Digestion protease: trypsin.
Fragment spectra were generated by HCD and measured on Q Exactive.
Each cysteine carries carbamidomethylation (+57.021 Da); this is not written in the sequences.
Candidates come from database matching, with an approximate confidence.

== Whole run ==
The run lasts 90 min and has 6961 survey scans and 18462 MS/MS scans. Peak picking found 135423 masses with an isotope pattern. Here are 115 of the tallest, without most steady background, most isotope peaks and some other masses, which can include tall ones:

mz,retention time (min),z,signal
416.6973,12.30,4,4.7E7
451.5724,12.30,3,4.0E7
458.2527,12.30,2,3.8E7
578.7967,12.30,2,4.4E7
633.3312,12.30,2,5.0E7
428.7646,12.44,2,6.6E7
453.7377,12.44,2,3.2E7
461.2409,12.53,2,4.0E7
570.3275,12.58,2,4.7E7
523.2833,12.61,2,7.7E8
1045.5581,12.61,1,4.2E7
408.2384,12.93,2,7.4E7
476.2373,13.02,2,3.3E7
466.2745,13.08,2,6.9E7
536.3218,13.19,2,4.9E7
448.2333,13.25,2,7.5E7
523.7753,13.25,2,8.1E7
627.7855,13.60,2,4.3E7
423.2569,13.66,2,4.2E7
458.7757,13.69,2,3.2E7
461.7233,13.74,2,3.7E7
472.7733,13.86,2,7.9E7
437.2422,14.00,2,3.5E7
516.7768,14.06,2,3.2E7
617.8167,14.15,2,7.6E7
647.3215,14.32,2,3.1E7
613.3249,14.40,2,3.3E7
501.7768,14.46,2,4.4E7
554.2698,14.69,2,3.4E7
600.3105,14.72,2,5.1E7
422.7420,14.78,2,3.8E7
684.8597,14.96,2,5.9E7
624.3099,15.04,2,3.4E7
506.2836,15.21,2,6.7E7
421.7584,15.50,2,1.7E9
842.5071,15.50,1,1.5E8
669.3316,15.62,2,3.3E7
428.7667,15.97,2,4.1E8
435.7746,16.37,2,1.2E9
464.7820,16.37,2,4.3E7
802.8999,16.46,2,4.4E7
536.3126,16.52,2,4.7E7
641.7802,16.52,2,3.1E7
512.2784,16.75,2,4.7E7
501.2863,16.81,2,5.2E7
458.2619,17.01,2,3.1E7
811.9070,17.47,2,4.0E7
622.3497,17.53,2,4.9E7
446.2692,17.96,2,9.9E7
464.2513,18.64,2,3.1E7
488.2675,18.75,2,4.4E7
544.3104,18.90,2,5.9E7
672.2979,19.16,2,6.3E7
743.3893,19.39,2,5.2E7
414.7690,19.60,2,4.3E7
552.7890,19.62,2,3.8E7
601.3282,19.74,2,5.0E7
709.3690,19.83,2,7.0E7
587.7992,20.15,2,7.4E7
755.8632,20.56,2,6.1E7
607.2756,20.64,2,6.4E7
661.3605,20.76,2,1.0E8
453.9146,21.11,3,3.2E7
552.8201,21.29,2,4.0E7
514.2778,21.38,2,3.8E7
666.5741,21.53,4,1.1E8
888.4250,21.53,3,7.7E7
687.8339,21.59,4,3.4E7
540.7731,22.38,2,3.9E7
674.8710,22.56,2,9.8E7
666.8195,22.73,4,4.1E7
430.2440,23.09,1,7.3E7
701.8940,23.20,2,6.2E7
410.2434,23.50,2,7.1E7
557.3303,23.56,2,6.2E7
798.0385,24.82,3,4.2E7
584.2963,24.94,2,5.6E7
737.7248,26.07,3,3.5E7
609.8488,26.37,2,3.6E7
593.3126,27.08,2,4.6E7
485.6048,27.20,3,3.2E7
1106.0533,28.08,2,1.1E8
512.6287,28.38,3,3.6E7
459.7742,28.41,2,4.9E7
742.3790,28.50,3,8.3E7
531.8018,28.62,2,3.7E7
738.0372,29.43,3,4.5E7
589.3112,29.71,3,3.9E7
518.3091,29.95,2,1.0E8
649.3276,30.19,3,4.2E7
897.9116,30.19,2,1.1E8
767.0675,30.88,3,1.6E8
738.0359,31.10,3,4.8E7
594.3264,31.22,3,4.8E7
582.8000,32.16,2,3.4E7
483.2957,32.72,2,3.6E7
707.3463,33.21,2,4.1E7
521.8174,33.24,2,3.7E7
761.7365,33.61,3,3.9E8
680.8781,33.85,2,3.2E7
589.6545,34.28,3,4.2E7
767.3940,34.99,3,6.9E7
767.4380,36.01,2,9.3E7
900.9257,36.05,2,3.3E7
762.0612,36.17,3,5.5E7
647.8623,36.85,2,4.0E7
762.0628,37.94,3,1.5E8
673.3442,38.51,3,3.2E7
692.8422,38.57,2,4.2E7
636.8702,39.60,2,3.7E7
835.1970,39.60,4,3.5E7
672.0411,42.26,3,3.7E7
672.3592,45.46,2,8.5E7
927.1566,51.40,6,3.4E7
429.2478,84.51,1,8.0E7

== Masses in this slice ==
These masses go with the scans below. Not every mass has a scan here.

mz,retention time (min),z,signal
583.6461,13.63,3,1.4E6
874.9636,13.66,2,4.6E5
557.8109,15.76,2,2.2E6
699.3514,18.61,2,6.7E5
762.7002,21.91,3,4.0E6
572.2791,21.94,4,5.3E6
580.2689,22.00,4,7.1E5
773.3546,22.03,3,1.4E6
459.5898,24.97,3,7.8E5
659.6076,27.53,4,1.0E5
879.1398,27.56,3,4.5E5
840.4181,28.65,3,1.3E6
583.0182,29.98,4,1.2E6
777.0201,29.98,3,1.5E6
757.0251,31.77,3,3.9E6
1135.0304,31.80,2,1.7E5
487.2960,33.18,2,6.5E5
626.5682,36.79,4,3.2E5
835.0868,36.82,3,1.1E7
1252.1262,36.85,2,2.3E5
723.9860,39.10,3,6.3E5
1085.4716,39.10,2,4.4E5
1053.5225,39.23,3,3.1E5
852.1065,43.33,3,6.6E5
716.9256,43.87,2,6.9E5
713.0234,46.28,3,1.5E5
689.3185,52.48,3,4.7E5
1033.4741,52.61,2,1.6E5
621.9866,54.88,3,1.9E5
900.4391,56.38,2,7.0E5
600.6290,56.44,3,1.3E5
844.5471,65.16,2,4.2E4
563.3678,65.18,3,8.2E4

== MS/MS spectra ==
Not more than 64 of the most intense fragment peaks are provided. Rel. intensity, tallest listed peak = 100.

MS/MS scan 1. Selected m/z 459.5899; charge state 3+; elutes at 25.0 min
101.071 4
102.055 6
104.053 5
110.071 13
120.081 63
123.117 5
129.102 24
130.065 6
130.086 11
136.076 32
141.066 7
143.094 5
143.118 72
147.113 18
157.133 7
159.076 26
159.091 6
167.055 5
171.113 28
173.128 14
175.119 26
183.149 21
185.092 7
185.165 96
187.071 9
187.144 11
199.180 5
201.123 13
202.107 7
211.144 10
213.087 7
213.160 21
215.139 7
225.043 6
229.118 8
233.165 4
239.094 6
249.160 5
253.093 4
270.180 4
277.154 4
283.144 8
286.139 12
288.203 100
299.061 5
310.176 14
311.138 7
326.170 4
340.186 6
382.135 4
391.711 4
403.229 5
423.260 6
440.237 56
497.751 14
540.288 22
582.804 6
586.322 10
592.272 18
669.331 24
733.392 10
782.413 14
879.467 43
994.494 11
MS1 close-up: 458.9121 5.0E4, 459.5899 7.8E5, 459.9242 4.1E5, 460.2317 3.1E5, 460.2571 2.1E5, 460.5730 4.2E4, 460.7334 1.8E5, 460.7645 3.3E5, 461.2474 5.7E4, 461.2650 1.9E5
Peptide call: VLGIDPLEHDIR
Reliability: very strong, 99%
Explained peaks:
imm(E)	102.06
imm(H)	110.07
int LG-CO	143.12
int LG	171.11
y1	175.12
int PL-CO	183.15
int DP-CO	185.09
a2	185.17
int ID-CO	201.12
int PL	211.14
int DP	213.09
b2	213.16
int ID	229.12
int HD	253.09
b3	270.18
int GID	286.14
y2	288.20
int IDP	326.17
int PLE	340.19
int EHD	382.14
y6(2+)	391.71
y3	403.23
y7(2+)	440.24
y8(2+)	497.75
y4	540.29
y10(2+)	582.80
int PLEHD	592.27
y5	669.33
y6	782.41
y7	879.47
y8	994.49

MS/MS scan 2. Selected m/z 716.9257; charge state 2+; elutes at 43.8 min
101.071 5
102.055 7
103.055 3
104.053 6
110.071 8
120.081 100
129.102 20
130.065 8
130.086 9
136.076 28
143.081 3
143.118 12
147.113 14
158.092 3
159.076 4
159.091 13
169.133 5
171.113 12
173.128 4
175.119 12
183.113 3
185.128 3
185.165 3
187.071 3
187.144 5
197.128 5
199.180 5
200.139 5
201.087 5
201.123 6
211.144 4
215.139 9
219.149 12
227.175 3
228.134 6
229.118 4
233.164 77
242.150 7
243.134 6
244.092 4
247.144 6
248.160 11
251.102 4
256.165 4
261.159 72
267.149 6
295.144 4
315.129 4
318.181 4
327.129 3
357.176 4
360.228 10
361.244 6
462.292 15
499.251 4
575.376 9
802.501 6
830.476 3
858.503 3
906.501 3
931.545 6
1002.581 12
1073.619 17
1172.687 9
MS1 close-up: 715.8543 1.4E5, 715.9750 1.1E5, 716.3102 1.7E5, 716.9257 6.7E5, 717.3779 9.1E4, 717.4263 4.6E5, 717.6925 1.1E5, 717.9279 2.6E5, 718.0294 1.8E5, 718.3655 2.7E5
Peptide call: LFVAAENLLTLTK
Reliability: very strong, 99%
Explained peaks:
imm(E)	102.06
imm(F)	120.08
y1-H2O	129.10
y1-NH3	130.09
int AA	143.08
int VA-CO	143.12
y1	147.11
int VA	171.11
int LT-CO	187.14
int LT-H2O	197.13
int LL-CO	199.18
int NL-CO	200.14
int AE	201.09
int LT	215.14
int FV-CO	219.15
int LL	227.18
int NL	228.13
a2	233.16
int VAA	242.15
int EN	244.09
int FV	247.14
y2	248.16
b2	261.16
int AEN	315.13
int FVA	318.18
int ENL	357.18
b3	360.23
y3	361.24
y4	462.29
y5	575.38
y7	802.50
y8	931.55
y9	1002.58
y10	1073.62
y11	1172.69

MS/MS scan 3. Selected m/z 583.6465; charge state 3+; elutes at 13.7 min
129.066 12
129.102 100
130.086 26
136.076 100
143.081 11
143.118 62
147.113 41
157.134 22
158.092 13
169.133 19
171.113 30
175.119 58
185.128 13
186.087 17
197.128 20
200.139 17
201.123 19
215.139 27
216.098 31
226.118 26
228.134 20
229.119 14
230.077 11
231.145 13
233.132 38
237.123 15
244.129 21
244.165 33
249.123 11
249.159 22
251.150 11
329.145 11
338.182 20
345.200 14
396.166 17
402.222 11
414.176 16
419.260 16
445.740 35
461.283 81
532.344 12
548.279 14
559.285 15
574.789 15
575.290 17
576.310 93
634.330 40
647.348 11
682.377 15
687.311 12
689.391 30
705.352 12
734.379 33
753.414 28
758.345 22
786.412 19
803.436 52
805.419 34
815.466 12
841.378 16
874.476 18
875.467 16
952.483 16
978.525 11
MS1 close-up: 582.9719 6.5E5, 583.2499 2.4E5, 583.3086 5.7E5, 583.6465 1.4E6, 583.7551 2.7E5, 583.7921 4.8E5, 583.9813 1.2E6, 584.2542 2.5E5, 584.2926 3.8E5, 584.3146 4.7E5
Peptide call: AVDKYINAANIDGTKR
Reliability: strong, 90%
Explained peaks:
imm(Y)	136.08
a2	143.12
y1-NH3	158.09
b2	171.11
y1	175.12
y4(2+)	231.15
y6(2+)	345.20
y7(2+)	402.22
y4	461.28
b5-H2O	559.29
y5	576.31
y6	689.39
b7-H2O	786.41
y7	803.44
y8	874.48
b8	875.47

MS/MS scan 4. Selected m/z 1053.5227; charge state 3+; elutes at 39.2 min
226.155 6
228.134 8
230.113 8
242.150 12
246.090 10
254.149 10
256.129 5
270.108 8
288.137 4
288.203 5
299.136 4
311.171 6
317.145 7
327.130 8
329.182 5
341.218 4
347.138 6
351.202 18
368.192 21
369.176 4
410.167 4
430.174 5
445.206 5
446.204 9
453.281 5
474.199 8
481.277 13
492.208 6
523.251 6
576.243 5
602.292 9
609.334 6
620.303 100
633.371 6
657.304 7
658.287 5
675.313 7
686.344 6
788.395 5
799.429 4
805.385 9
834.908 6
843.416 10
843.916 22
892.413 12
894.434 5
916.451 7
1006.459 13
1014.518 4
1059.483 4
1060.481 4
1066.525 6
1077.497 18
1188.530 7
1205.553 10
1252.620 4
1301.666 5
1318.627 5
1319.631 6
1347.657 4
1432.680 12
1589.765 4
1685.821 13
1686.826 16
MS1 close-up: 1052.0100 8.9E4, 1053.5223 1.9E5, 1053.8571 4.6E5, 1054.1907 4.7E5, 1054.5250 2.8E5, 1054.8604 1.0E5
Peptide call: MNTTQVLGALQSQTPGVNIQANSGQPGDGFK
Reliability: very strong, 99%
Explained peaks:
int QV	228.13
int TQ	230.11
int LQ	242.15
b2	246.09
int PGV	254.15
int TPG	256.13
int PGD	270.11
int NTT-H2O	299.14
int TQV-H2O	311.17
int NTT	317.15
int PGDG	327.13
int TQV	329.18
int QVL	341.22
b3	347.14
y3	351.20
int PGVN	368.19
b4-H2O	430.17
int NTTQ	445.21
int PGDGF	474.20
int PGVNI	481.28
y5	523.25
b5	576.24
y6-H2O	602.29
int PGVNIQ	609.33
y6	620.30
b6-H2O	657.30
b6-NH3	658.29
b6	675.31
b7	788.40
y8	805.39
y17-NH3(2+)	834.91
y17(2+)	843.42
y9	892.41
b9	916.45
y10	1006.46
y11-H2O	1059.48
y11-H2O+i	1060.48
y11	1077.50
y12-NH3	1188.53
y12	1205.55
y13	1318.63
y13+i	1319.63
y14	1432.68
y17	1685.82
y17+i	1686.83

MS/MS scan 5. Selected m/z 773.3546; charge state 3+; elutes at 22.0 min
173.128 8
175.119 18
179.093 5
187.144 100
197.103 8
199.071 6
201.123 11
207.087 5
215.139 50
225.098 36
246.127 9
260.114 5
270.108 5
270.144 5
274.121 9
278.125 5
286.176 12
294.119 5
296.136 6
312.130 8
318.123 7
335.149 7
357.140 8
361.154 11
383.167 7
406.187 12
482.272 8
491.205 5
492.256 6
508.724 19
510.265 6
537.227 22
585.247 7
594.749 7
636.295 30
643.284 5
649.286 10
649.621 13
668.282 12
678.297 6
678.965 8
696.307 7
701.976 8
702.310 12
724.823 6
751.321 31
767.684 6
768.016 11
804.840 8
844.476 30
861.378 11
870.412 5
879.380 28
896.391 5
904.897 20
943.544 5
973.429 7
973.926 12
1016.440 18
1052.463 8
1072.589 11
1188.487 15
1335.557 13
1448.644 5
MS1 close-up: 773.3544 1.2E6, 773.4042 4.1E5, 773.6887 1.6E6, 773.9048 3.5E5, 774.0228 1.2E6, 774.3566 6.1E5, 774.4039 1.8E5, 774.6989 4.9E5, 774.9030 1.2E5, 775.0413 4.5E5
Peptide call: TLASHSLCIFGDHQDVMACR
Reliability: very strong, 99%
Explained peaks:
int SL-CO	173.13
y1	175.12
a2	187.14
int SH-CO	197.10
int SL	201.12
int SH-H2O	207.09
b2	215.14
int SH	225.10
int LC-CO	246.13
int LC	274.12
int ASH-H2O	278.13
b3	286.18
int SHS-H2O	294.12
int ASH	296.14
int SHS	312.13
y2-NH3	318.12
y2	335.15
int SLC	361.15
int ASHS	383.17
y3	406.19
a5	482.27
b9(2+)	492.26
y8(2+)	508.72
b5	510.27
y4	537.23
y10(2+)	594.75
y5	636.30
y11(2+)	668.28
y17(3+)	678.30
y18(3+)	701.98
y18(3+)+i	702.31
y12(2+)	724.82
y6	751.32
prec-NH3(3+)	767.68
prec-NH3(3+)+i	768.02
y13(2+)	804.84
y14(2+)	861.38
b8	870.41
y7	879.38
y15-NH3(2+)	896.39
y15(2+)	904.90
y16(2+)	973.43
y16(2+)+i	973.93
y8	1016.44
y18(2+)	1052.46
y10	1188.49
y11	1335.56
y12	1448.64

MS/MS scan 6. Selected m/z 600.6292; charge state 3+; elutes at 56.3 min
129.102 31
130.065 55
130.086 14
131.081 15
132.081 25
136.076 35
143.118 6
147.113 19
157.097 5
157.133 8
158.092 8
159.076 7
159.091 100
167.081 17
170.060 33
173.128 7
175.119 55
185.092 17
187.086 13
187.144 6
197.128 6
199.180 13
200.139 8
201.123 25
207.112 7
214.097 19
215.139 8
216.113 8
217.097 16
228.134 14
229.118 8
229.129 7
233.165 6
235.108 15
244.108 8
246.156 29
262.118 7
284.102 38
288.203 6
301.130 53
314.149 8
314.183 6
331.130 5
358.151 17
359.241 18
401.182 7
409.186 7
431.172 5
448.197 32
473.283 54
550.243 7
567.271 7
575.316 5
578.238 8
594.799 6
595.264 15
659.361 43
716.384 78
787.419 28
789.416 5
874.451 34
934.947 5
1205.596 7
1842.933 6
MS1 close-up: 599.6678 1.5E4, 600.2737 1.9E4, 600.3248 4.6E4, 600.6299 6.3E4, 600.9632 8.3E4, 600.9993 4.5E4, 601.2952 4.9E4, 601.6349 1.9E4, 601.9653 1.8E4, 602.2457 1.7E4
Peptide call: WNFFPSFSAGWNIAR
Reliability: very strong, 99%
Explained peaks:
int SA-CO	131.08
int PS-CO	157.10
y1-NH3	158.09
int SA	159.08
imm(W)	159.09
int PS-H2O	167.08
y1	175.12
int PS	185.09
int NI-CO	200.14
int SF-CO	207.11
int GW-CO	216.11
int SF-H2O	217.10
int NI	228.13
y2-NH3	229.13
int SF	235.11
int GW	244.11
y2	246.16
int NF	262.12
b2-NH3	284.10
b2	301.13
int GWN	358.15
y3	359.24
int NFF	409.19
b3-NH3	431.17
b3	448.20
y4	473.28
a4	567.27
b4-NH3	578.24
b4	595.26
y5	659.36
y6	716.38
y7	787.42
y8	874.45
y11	1205.60

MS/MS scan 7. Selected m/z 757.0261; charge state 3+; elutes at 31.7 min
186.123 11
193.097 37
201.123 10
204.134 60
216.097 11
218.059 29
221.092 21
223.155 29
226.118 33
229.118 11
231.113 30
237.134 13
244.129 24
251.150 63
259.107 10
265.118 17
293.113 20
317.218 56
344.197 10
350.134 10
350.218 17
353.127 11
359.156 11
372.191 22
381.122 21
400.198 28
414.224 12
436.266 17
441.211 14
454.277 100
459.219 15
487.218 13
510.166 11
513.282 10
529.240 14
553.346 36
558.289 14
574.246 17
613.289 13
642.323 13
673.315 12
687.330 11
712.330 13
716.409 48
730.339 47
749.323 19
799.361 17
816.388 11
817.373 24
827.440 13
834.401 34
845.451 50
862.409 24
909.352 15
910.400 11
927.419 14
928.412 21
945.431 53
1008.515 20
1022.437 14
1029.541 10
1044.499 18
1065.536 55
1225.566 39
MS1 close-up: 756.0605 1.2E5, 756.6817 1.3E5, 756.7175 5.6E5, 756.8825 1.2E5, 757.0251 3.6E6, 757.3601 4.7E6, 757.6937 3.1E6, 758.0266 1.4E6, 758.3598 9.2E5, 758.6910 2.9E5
Peptide call: [Gln->pyro-Glu]-QFLDKDSQVCGYEYVHLGK
Reliability: very strong, 99%
Explained peaks:
y2-H2O	186.12
int GY-CO	193.10
int LD-CO	201.12
y2	204.13
int SQ	216.10
int CG	218.06
int GY	221.09
int HL-CO	223.16
int LD	229.12
a2	231.11
int VH	237.13
int DK	244.13
int HL	251.15
b2	259.11
int YE-CO	265.12
int YE	293.11
y3	317.22
a3	344.20
int GYE	350.13
int VHL	350.22
int DKD	359.16
b3	372.19
int CGY	381.12
int YVH	400.20
y7-H2O(2+)	414.22
y4-H2O	436.27
y4	454.28
int KDSQ	459.22
b4	487.22
int CGYE	510.17
int YVHL	513.28
int EYVH	529.24
y5	553.35
y10(2+)	613.29
b6-H2O	712.33
y6	716.41
b6	730.34
b7-H2O	799.36
b7	817.37
y7-H2O	827.44
y7	845.45
b8-H2O	927.42
b8-NH3	928.41
b8	945.43
y8	1008.52
b9	1044.50
y9	1065.54
y10	1225.57

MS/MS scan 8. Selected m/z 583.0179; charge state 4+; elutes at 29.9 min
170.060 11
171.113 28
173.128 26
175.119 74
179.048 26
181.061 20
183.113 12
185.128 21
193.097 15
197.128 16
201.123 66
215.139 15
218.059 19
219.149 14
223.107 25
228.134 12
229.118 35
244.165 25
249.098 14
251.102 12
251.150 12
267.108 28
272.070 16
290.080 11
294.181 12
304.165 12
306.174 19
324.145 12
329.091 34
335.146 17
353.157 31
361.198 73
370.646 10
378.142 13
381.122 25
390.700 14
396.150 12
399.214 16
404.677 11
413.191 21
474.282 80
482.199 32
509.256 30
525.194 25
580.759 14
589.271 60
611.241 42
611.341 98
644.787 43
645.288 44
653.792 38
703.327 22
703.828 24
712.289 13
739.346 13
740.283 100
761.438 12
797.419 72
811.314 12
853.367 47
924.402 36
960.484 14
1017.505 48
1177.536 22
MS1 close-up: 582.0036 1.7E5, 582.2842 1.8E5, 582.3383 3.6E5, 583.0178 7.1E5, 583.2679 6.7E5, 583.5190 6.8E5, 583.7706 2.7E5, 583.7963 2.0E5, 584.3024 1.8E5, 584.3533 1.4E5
Peptide call: SQHEEELAVECGYWHLWR
Reliability: very strong, 99%
Explained peaks:
int AV	171.11
y1	175.12
int LA	185.13
int VE-CO	201.12
int CG	218.06
int VE	229.12
int HE-H2O	249.10
int HL	251.15
int HE	267.11
int EC-H2O	272.07
int EC	290.08
y4(2+)	306.17
int WH	324.15
b3-H2O	335.15
b3	353.16
y2	361.20
b6(2+)	370.65
int HEE-H2O	378.14
int CGY	381.12
y5-NH3(2+)	390.70
int HEE	396.15
y5(2+)	399.21
y3	474.28
b4	482.20
y7(2+)	509.26
int HEEE	525.19
y8-NH3(2+)	580.76
y8(2+)	589.27
b5	611.24
y4	611.34
y9-H2O(2+)	644.79
y9-H2O(2+)+i	645.29
y9(2+)	653.79
y10(2+)	703.33
y10(2+)+i	703.83
a6	712.29
b6	740.28
y5	797.42
b7	853.37
b8	924.40
y6	960.48
y7	1017.51
y8	1177.54

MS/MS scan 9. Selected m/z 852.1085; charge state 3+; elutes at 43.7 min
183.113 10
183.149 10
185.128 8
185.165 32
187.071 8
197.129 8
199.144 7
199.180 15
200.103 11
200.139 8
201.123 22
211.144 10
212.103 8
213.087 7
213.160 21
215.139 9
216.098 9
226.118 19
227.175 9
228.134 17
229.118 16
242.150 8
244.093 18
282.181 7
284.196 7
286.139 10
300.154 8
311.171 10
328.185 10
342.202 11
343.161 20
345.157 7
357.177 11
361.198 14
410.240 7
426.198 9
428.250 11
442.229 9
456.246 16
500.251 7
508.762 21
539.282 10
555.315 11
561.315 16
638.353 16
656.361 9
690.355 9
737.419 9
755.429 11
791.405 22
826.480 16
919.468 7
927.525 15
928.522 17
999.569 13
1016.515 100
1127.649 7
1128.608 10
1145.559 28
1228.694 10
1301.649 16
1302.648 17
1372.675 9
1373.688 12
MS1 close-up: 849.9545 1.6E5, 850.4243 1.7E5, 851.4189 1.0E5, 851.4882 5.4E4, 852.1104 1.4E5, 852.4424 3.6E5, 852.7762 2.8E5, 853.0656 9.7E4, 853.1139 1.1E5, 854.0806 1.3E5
Peptide call: VLDGAVTVLDAQAGVEPQTETVWR
Reliability: moderate, 75%
Explained peaks:
int VT-H2O	183.11
a2	185.17
int DA	187.07
int AQ	200.10
int VT	201.12
b2	213.16
int PQ	226.12
int GAV	228.13
int LD	229.12
int DGA	244.09
int LDG	286.14
int LDA	300.15
b3	328.19
int DGAV	343.16
int LDGA	357.18
y2	361.20
a5	428.25
b5	456.25
y8-NH3(2+)	500.25
y8(2+)	508.76
b6	555.32
y4	561.32
b7-H2O	638.35
b7	656.36
y5	690.36
b8-H2O	737.42
b8	755.43
y6	791.41
y7	919.47
y8	1016.52
y9	1145.56
y11	1301.65
y11+i	1302.65
y12	1372.68
y12+i	1373.69

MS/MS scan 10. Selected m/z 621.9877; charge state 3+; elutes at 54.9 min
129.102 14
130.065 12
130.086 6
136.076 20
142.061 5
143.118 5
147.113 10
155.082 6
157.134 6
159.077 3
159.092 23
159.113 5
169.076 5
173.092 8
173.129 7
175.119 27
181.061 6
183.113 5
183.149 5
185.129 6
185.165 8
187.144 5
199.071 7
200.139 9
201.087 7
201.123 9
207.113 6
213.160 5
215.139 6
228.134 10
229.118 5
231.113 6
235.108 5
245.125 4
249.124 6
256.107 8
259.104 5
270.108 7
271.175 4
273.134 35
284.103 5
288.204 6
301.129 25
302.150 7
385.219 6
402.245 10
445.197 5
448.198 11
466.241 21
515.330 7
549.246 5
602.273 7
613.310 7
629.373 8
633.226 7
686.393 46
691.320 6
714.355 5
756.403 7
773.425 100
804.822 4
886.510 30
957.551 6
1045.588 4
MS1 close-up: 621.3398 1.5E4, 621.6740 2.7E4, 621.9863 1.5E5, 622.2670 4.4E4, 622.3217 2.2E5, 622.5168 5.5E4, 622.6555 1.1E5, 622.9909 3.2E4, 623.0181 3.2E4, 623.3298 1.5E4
Peptide call: no peptide assigned

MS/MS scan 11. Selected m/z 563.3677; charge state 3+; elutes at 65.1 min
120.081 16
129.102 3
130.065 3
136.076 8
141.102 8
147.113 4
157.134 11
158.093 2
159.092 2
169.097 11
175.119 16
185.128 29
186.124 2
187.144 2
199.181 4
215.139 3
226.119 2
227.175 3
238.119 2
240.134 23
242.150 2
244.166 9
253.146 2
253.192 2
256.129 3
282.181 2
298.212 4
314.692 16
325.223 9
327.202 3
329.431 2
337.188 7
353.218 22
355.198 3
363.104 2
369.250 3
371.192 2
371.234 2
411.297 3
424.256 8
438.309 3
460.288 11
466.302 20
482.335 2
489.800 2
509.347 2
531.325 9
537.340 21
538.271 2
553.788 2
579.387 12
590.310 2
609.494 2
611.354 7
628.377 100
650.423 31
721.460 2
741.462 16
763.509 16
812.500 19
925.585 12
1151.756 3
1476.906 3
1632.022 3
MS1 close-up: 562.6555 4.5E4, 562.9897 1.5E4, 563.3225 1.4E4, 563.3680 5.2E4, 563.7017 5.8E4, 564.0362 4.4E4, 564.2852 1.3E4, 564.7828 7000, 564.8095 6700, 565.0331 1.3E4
Peptide call: IAIPAALLLAIPSGIVR
Reliability: very strong, 99%
Explained peaks:
int PA-CO	141.10
a2	157.13
y1-NH3	158.09
int PA	169.10
y1	175.12
b2	185.13
int LL-CO	199.18
int LL	227.18
int PAA	240.13
int AIP	282.18
b3	298.21
y6(2+)	314.69
int AIPA	353.22
int IPSG	355.20
int AALL	369.25
y7(2+)	371.23
int ALLL	411.30
a5	438.31
b5	466.30
a6	509.35
y5	531.33
b6	537.34
int PAALLL	579.39
y6-NH3	611.35
y6	628.38
b7	650.42
y7	741.46
b8	763.51
y8	812.50
y9	925.59
y11	1151.76

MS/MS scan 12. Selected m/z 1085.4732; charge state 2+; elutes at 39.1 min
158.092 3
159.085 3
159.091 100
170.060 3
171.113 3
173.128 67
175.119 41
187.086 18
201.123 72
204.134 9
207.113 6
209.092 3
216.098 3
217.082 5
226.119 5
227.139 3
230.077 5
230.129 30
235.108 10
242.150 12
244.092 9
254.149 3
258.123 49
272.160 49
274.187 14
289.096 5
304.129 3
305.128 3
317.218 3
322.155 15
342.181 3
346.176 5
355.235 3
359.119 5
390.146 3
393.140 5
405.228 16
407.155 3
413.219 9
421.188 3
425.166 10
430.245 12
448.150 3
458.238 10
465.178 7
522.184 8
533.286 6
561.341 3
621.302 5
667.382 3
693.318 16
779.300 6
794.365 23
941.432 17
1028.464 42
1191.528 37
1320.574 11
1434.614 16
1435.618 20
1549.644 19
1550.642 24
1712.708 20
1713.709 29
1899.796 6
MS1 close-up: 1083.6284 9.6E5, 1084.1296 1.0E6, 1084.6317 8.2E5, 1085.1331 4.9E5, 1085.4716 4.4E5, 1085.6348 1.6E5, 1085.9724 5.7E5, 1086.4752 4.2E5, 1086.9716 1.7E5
Peptide call: TVAWYDNEYSFTCQMVR
Reliability: very strong, 99%
Explained peaks:
y1-NH3	158.09
imm(W)	159.09
int VA	171.11
a2	173.13
y1	175.12
b2	201.12
int SF-CO	207.11
int NE-CO	216.10
int DN	230.08
int AW-CO	230.13
int SF	235.11
int NE	244.09
b3-H2O	254.15
int AW	258.12
b3	272.16
y2	274.19
int CQ	289.10
int DNE	359.12
int TCQ	390.15
int YDN	393.14
y3	405.23
int NEY	407.16
int AWY	421.19
a4	430.25
b4	458.24
int WYD	465.18
int YDNE	522.18
y4	533.29
b5	621.30
y5	693.32
y6	794.37
y7	941.43
y8	1028.46
y9	1191.53
y10	1320.57
y11	1434.61
y11+i	1435.62
y12	1549.64
y12+i	1550.64
y13	1712.71
y13+i	1713.71

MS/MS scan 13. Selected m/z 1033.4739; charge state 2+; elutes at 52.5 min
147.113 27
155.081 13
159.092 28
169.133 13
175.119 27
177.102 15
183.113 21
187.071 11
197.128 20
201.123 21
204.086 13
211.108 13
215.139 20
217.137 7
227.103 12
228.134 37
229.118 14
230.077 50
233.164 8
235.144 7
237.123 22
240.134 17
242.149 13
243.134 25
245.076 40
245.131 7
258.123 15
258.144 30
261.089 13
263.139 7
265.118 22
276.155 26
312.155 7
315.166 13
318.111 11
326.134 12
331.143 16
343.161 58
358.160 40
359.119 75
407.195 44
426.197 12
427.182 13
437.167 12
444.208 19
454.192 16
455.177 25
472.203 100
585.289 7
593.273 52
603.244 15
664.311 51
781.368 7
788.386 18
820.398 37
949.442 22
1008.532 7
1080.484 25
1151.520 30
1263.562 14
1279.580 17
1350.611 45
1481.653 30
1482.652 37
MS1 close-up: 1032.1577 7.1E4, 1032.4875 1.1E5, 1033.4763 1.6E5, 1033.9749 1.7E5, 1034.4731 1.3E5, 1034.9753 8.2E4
Peptide call: INDEIMAQAMEGVAWMEK
Reliability: very strong, 99%
Explained peaks:
y1	147.11
imm(W)	159.09
int EG	187.07
b2-NH3	211.11
int EI-CO	215.14
int IM-CO	217.14
b2	228.13
int ND	230.08
int EI	243.13
int DE	245.08
int IM	245.13
int AW	258.12
y2-H2O	258.14
int ME	261.09
y2	276.16
a3	315.17
int MEG	318.11
b3-NH3	326.13
int MAQ	331.14
b3	343.16
int DEI	358.16
int NDE	359.12
y3	407.20
a4	444.21
b4-H2O	454.19
b4-NH3	455.18
b4	472.20
b5	585.29
y4	593.27
y5	664.31
y7	820.40
y8	949.44
y9	1080.48
y10	1151.52
y11	1279.58
y12	1350.61
y13	1481.65
y13+i	1482.65

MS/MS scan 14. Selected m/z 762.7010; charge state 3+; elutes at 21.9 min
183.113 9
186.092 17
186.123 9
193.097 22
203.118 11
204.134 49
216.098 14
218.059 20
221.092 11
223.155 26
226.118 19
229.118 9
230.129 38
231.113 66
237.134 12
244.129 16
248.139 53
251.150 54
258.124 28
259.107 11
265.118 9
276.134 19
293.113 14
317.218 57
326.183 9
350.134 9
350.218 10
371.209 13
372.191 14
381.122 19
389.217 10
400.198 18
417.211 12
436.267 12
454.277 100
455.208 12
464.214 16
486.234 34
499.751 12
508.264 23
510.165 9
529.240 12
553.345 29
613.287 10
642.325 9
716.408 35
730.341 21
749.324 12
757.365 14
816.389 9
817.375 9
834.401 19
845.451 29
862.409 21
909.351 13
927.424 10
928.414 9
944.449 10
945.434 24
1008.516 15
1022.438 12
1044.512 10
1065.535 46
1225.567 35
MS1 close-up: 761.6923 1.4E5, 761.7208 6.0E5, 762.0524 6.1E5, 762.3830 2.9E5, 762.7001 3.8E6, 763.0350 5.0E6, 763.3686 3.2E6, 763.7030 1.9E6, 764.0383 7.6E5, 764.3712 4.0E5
Compared with scan 7, this peptide measures about 17.02 Da heavier. The peaks in common include that scan's y4, y5, y6, y7, y8, y9, y10 and y10(2+). Moved by the same mass: scan 7's b2 to 276.13, b3 to 389.22, b7 to 834.40.
Peptide call: QFLDKDSQVCGYEYVHLGK
Reliability: very strong, 99%
Explained peaks:
y2-H2O	186.12
int GY-CO	193.10
y2	204.13
int SQ	216.10
int CG	218.06
int GY	221.09
int HL-CO	223.16
int LD	229.12
int VH	237.13
int DK	244.13
a2	248.14
int HL	251.15
b2-H2O	258.12
b2-NH3	259.11
int YE-CO	265.12
b2	276.13
int YE	293.11
y3	317.22
int GYE	350.13
int VHL	350.22
b3-H2O	371.21
b3-NH3	372.19
int CGY	381.12
b3	389.22
int YVH	400.20
y4-H2O	436.27
y4	454.28
b4-H2O	486.23
int CGYE	510.17
int EYVH	529.24
y5	553.35
y10(2+)	613.29
y6	716.41
b6-NH3	730.34
b7-H2O	816.39
b7-NH3	817.38
b7	834.40
y7	845.45
b8-H2O	944.45
b8-NH3	945.43
y8	1008.52
y9	1065.54
y10	1225.57

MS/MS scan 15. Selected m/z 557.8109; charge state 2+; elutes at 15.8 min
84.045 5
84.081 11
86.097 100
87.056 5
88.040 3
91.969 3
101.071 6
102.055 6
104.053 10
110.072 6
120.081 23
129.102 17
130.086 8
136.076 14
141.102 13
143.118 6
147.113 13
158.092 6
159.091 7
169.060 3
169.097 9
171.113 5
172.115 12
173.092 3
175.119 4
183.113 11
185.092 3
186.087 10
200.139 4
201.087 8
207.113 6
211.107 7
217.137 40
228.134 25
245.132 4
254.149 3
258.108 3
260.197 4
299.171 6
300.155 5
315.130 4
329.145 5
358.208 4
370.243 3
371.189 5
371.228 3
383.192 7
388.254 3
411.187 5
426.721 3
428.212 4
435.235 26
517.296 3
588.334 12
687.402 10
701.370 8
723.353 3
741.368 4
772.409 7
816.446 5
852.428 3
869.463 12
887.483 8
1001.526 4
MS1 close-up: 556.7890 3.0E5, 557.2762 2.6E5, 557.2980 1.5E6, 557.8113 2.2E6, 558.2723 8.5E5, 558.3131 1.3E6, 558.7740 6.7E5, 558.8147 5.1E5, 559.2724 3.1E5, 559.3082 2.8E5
Peptide call: INAEVAEQLK
Reliability: very strong, 99%
Explained peaks:
imm(E-H2O)	84.05
imm(K-NH3)	84.08
imm(L/I)	86.10
imm(N)	87.06
imm(Q)	101.07
imm(E)	102.06
y1-H2O	129.10
y1-NH3	130.09
int VA-CO	143.12
y1	147.11
int NA-CO	158.09
int VA	171.11
int AE-CO	173.09
int NA	186.09
a2	200.14
int AE	201.09
b2-NH3	211.11
b2	228.13
int EQ	258.11
y2	260.20
b3	299.17
int AEV	300.16
int NAE	315.13
int AEQ	329.15
y3-H2O	370.24
y3-NH3	371.23
y3	388.25
b4-NH3	411.19
b4	428.21
y8-H2O(2+)	435.24
y4	517.30
y5	588.33
y6	687.40
y7	816.45
y8	887.48
y9	1001.53

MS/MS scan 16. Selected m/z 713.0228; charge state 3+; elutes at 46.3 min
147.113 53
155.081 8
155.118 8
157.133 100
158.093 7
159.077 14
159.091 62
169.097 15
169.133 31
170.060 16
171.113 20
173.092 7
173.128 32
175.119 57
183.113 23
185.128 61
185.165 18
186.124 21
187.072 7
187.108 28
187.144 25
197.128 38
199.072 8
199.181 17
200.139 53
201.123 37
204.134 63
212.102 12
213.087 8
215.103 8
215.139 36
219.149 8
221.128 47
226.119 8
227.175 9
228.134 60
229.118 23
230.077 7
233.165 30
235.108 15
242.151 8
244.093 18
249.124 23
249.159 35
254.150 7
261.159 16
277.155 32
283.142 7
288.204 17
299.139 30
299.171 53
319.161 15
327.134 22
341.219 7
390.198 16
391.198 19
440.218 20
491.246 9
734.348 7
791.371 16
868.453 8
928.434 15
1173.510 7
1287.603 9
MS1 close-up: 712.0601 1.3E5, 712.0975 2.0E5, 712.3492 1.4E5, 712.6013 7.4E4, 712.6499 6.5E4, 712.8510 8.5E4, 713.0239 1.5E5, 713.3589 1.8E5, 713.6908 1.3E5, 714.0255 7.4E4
Peptide call: ALNLYYLLMNHGGWTADGK
Reliability: very strong, 99%
Explained peaks:
y1	147.11
a2	157.13
imm(W)	159.09
b2	185.13
y2-H2O	186.12
y2-NH3	187.11
y2	204.13
int ADG	244.09
b3	299.17
y3	319.16
int LNL	341.22
y4	390.20
int NLY	391.20
int LYY	440.22
y5	491.25
y7	734.35
y8	791.37
y9	928.43
y11	1173.51

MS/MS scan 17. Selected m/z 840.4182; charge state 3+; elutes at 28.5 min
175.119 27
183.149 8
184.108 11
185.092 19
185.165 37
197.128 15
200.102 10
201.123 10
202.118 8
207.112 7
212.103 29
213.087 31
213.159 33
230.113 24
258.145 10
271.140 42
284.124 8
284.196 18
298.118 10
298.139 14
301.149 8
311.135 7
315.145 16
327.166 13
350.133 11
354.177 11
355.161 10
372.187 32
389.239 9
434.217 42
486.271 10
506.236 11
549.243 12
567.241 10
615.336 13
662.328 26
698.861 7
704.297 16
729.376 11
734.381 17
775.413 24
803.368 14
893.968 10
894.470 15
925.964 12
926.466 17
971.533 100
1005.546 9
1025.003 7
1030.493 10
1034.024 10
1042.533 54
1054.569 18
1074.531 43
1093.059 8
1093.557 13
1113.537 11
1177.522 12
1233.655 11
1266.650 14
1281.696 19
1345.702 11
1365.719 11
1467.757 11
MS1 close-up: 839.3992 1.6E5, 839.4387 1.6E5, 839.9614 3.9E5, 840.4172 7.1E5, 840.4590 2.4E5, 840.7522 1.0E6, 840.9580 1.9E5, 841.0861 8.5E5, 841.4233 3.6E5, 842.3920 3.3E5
Peptide call: AAQTPAEGPDHVNLM[Oxidation]PVILDCVR
Reliability: strong, 90%
Explained peaks:
y1	175.12
b3	271.14
int EGP	284.12
int PAE	298.14
int AQT	301.15
int QTP	327.17
b4-H2O	354.18
b4-NH3	355.16
b4	372.19
y3	434.22
y8(2+)	486.27
y4	549.24
int PAEGPD	567.24
y5	662.33
y6	775.41
y16-CH4SO(2+)	893.97
y16-CH4SO(2+)+i	894.47
y16(2+)	925.96
y16(2+)+i	926.47
y8	971.53
y19-CH4SO(2+)	1042.53
y9-CH4SO	1054.57
y19(2+)	1074.53
y11-CH4SO	1281.70
y11	1345.70

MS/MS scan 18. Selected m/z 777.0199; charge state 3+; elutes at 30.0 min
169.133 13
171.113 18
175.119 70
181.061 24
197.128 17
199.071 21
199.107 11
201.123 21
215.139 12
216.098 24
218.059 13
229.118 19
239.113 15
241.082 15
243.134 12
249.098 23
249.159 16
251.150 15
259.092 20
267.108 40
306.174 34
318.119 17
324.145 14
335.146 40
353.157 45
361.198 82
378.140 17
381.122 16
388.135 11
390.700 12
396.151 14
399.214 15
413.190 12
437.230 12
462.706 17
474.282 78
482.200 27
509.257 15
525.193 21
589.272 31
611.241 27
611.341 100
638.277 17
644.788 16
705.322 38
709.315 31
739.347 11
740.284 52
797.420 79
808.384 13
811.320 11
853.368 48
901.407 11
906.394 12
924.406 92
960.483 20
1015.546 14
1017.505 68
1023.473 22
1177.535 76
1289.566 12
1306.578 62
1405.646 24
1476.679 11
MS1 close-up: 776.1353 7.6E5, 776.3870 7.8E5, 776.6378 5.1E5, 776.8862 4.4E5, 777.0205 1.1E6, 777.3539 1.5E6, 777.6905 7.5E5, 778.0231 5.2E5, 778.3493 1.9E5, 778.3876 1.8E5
The same neutral mass as scan 8, at another charge and at about the same time. The peaks in common include scan 8's y4(2+), y5, y5(2+), y6, y7, y7(2+), y8 and y8(2+).
Peptide call: SQHEEELAVECGYWHLWR
Reliability: very strong, 99%
Explained peaks:
int AV	171.11
y1	175.12
b2-NH3	199.07
int VE-CO	201.12
int EL-CO	215.14
b2	216.10
int CG	218.06
int VE	229.12
int HE-CO	239.11
int EE-H2O	241.08
int EL	243.13
int HE-H2O	249.10
int HL	251.15
int EE	259.09
int HE	267.11
y4(2+)	306.17
int WH	324.15
b3-H2O	335.15
b3	353.16
y2	361.20
int HEE-H2O	378.14
int CGY	381.12
int EEE	388.14
y5-NH3(2+)	390.70
int HEE	396.15
y5(2+)	399.21
int WHL	437.23
b8(2+)	462.71
y3	474.28
b4	482.20
y7(2+)	509.26
int HEEE	525.19
y8(2+)	589.27
b5	611.24
y4	611.34
y9-H2O(2+)	644.79
y16(3+)	705.32
b6	740.28
y5	797.42
b7	853.37
b8-H2O	906.39
b8	924.41
y6	960.48
y7	1017.51
b9	1023.47
y8	1177.54
y9	1306.58
y10	1405.65
y11	1476.68

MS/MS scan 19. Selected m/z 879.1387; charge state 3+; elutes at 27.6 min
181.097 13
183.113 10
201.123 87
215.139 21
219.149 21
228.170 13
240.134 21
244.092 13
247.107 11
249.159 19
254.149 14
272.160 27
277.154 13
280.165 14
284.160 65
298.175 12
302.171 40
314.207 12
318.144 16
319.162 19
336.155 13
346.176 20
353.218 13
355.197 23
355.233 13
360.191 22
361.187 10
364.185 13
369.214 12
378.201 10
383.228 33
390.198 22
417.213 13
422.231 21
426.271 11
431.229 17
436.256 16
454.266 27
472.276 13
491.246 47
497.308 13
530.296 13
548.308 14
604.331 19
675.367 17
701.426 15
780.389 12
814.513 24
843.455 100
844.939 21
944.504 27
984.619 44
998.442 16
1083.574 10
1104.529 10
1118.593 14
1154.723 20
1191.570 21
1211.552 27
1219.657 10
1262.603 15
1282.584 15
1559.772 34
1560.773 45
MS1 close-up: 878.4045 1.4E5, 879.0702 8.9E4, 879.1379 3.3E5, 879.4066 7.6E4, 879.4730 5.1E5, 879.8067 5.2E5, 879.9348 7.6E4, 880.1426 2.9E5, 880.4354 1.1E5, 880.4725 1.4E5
Peptide call: TVTVAYTLVKPTVASCTPAAITAGDK
Reliability: very strong, 99%
Explained peaks:
b2-H2O	183.11
b2	201.12
int TL	215.14
int VK	228.17
int PAA	240.13
int AGD	244.09
int TVA-H2O	254.15
int TVA	272.16
int PTV-H2O	280.17
b3-H2O	284.16
int PTV	298.18
b3	302.17
int TLV	314.21
int AYT-H2O	318.14
y3	319.16
int AYT	336.16
int PAAI	353.22
int YTL-H2O	360.19
int PTVA	369.21
int YTL	378.20
b4-H2O	383.23
y4	390.20
y9(2+)	422.23
int VKPT	426.27
b5-H2O	454.27
b5	472.28
y5	491.25
y6	604.33
y7	675.37
y16(2+)	780.39
y9	843.46
y10	944.50
y11	1104.53
y12	1191.57
y13	1262.60
y16	1559.77
y16+i	1560.77

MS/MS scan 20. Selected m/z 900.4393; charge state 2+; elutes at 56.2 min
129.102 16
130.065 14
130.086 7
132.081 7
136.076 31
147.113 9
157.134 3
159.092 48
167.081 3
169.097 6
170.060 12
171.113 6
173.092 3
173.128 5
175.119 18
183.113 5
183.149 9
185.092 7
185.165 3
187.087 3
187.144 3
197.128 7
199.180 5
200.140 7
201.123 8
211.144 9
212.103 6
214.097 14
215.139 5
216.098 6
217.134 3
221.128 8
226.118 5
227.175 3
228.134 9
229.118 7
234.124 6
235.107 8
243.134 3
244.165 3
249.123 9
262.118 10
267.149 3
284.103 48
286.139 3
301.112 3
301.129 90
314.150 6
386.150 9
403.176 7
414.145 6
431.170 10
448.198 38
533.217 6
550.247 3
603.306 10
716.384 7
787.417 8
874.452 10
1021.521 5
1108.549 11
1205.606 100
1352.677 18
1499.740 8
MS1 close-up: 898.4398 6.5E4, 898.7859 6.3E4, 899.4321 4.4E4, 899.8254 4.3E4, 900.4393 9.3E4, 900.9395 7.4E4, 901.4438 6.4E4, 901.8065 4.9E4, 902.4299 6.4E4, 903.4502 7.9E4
Same neutral mass as scan 6, at another charge and at about the same time. Shared peaks include scan 6's b2, b3, y1, y6, y7, y8 and y11.
Peptide call: WNFFPSFSAGWNIAR
Reliability: very strong, 99%
Explained peaks:
imm(W)	159.09
int PS-H2O	167.08
y1	175.12
int PS	185.09
int NI-CO	200.14
int SAG	216.10
int NI	228.13
int NF-CO	234.12
int SF	235.11
int NF	262.12
b2-NH3	284.10
b2	301.13
b3-NH3	431.17
b3	448.20
y11(2+)	603.31
y6	716.38
y7	787.42
y8	874.45
y9	1021.52
y10	1108.55
y11	1205.61
y12	1352.68
y13	1499.74

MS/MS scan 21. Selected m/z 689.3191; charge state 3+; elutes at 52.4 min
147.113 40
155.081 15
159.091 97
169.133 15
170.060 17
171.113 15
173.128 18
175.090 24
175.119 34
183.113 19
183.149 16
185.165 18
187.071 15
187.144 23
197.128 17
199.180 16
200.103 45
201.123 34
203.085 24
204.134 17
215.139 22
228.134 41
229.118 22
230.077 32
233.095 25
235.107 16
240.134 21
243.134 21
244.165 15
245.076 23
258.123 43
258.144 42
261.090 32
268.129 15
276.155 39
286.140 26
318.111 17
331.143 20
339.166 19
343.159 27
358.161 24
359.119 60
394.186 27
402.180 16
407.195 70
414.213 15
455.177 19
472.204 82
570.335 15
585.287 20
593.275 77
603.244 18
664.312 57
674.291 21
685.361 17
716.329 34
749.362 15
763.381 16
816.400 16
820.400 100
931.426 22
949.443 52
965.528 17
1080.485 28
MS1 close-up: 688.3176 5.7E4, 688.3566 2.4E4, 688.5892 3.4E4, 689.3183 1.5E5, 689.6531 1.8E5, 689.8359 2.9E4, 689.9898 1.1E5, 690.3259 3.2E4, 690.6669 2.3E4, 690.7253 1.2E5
The same neutral mass as scan 13, in a different charge state and at about the same time. Recurring here: that scan's y1, y2, y3, y4, y5, y7, y8 and y9.
Peptide call: INDEIMAQAMEGVAWMEK
Reliability: very strong, 99%
Explained peaks:
y1	147.11
imm(W)	159.09
int VA	171.11
int MA-CO	175.09
int EG	187.07
int AQ	200.10
int MA	203.09
int EI-CO	215.14
b2	228.13
int ND	230.08
int ME-CO	233.10
int EI	243.13
int DE	245.08
int AW	258.12
y2-H2O	258.14
int ME	261.09
int EGV-H2O	268.13
y2	276.16
int EGV	286.14
int MEG	318.11
int MAQ	331.14
b3	343.16
int DEI	358.16
int NDE	359.12
int MAQA	402.18
y3	407.20
int GVAW	414.21
b4-NH3	455.18
b4	472.20
b5	585.29
y4	593.28
y5	664.31
b6	716.33
y6	763.38
y7	820.40
y8-H2O	931.43
y8	949.44
y9	1080.49

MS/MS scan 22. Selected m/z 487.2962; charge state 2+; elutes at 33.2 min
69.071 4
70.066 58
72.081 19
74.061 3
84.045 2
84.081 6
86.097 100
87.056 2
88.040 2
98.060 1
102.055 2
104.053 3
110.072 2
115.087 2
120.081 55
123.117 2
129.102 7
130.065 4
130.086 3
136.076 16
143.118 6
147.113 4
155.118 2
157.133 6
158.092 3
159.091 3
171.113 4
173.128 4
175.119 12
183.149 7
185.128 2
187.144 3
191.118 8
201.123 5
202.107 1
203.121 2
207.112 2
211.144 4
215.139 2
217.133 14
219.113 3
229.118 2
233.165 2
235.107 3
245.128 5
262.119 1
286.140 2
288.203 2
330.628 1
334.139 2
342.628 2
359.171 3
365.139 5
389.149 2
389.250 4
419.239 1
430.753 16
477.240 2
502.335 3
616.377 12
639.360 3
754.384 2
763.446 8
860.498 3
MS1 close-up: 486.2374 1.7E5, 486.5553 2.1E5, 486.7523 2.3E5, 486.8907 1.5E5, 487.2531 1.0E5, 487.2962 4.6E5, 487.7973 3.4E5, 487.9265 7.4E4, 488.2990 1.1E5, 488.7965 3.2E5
Peptide call: LPFNLTLR
Reliability: very strong, 99%
Explained peaks:
imm(P)	70.07
imm(T)	74.06
imm(L/I)	86.10
imm(N)	87.06
imm(F)	120.08
y1-NH3	158.09
y1	175.12
a2	183.15
int LT-CO	187.14
b2	211.14
int LT	215.14
int PF-CO	217.13
int PF	245.13
int FN	262.12
y2	288.20
int PFN	359.17
y3	389.25
y7(2+)	430.75
y4	502.34
y5	616.38
y6	763.45
y7	860.50

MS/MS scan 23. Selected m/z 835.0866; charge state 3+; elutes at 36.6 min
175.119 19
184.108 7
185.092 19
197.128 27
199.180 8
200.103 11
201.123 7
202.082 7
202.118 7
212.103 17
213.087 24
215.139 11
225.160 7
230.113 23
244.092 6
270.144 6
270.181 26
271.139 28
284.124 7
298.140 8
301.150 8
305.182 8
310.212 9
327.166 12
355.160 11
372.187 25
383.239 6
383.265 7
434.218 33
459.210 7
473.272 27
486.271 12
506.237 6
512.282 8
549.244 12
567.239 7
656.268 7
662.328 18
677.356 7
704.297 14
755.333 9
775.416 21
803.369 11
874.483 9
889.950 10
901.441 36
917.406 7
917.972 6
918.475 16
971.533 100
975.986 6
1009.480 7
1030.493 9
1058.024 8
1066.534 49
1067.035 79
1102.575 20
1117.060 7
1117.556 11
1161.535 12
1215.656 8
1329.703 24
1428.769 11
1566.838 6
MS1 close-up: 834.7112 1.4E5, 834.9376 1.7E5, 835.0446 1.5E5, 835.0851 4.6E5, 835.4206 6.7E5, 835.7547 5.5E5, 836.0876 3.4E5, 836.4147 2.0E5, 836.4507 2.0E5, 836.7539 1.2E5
Relative to scan 17, this peptide measures about 15.99 Da lighter. Shared peaks include scan 17's b4, y1, y3, y4, y5, y6, y8 and y8(2+). Shifted by that mass, divided by the ion's charge: that scan's y11 to 1329.70, y16(2+) to 917.97, y19(2+) to 1066.53.
Peptide call: AAQTPAEGPDHVNLMPVILDCVR
Reliability: very strong, 99%
Explained peaks:
y1	175.12
int PD-CO	185.09
int PV	197.13
int AQ	200.10
int QT-CO	202.12
int QT-H2O	212.10
int PD	213.09
int QT	230.11
int TPA	270.14
b3	271.14
int EGP	284.12
int PAE	298.14
int AQT	301.15
int PVI	310.21
int QTP	327.17
b4-NH3	355.16
b4	372.19
y3	434.22
y8(2+)	486.27
y4	549.24
int PAEGPD	567.24
y5	662.33
y6	775.42
y7	874.48
y16(2+)	917.97
y8	971.53
y19-NH3(2+)	1058.02
y19(2+)	1066.53
y19(2+)+i	1067.04
y9	1102.58
y20(2+)	1117.06
y20(2+)+i	1117.56
y10	1215.66
y11	1329.70
y12	1428.77

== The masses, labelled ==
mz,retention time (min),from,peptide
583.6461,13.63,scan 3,AVDKYINAANIDGTKR
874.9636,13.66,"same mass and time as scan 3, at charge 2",AVDKYINAANIDGTKR
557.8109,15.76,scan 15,INAEVAEQLK
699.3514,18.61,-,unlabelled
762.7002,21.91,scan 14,QFLDKDSQVCGYEYVHLGK
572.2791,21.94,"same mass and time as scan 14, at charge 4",QFLDKDSQVCGYEYVHLGK
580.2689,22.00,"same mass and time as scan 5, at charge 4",TLASHSLCIFGDHQDVMACR
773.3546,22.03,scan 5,TLASHSLCIFGDHQDVMACR
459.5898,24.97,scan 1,VLGIDPLEHDIR
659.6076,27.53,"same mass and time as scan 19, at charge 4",TVTVAYTLVKPTVASCTPAAITAGDK
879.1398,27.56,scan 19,TVTVAYTLVKPTVASCTPAAITAGDK
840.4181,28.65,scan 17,AAQTPAEGPDHVNLM[Oxidation]PVILDCVR
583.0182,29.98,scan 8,SQHEEELAVECGYWHLWR
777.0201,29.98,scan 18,SQHEEELAVECGYWHLWR
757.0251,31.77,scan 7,[Gln->pyro-Glu]-QFLDKDSQVCGYEYVHLGK
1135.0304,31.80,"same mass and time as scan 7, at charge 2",[Gln->pyro-Glu]-QFLDKDSQVCGYEYVHLGK
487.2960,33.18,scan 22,LPFNLTLR
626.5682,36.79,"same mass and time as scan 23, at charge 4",AAQTPAEGPDHVNLMPVILDCVR
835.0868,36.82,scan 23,AAQTPAEGPDHVNLMPVILDCVR
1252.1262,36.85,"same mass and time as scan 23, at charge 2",AAQTPAEGPDHVNLMPVILDCVR
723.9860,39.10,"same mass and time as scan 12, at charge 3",TVAWYDNEYSFTCQMVR
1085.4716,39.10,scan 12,TVAWYDNEYSFTCQMVR
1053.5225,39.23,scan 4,MNTTQVLGALQSQTPGVNIQANSGQPGDGFK
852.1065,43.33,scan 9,VLDGAVTVLDAQAGVEPQTETVWR (uncertain)
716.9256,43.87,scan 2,LFVAAENLLTLTK
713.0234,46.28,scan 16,ALNLYYLLMNHGGWTADGK
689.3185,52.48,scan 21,INDEIMAQAMEGVAWMEK
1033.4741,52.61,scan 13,INDEIMAQAMEGVAWMEK
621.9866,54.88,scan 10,unlabelled
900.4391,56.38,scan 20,WNFFPSFSAGWNIAR
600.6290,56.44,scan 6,WNFFPSFSAGWNIAR
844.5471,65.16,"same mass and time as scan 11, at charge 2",IAIPAALLLAIPSGIVR
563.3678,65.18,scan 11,IAIPAALLLAIPSGIVR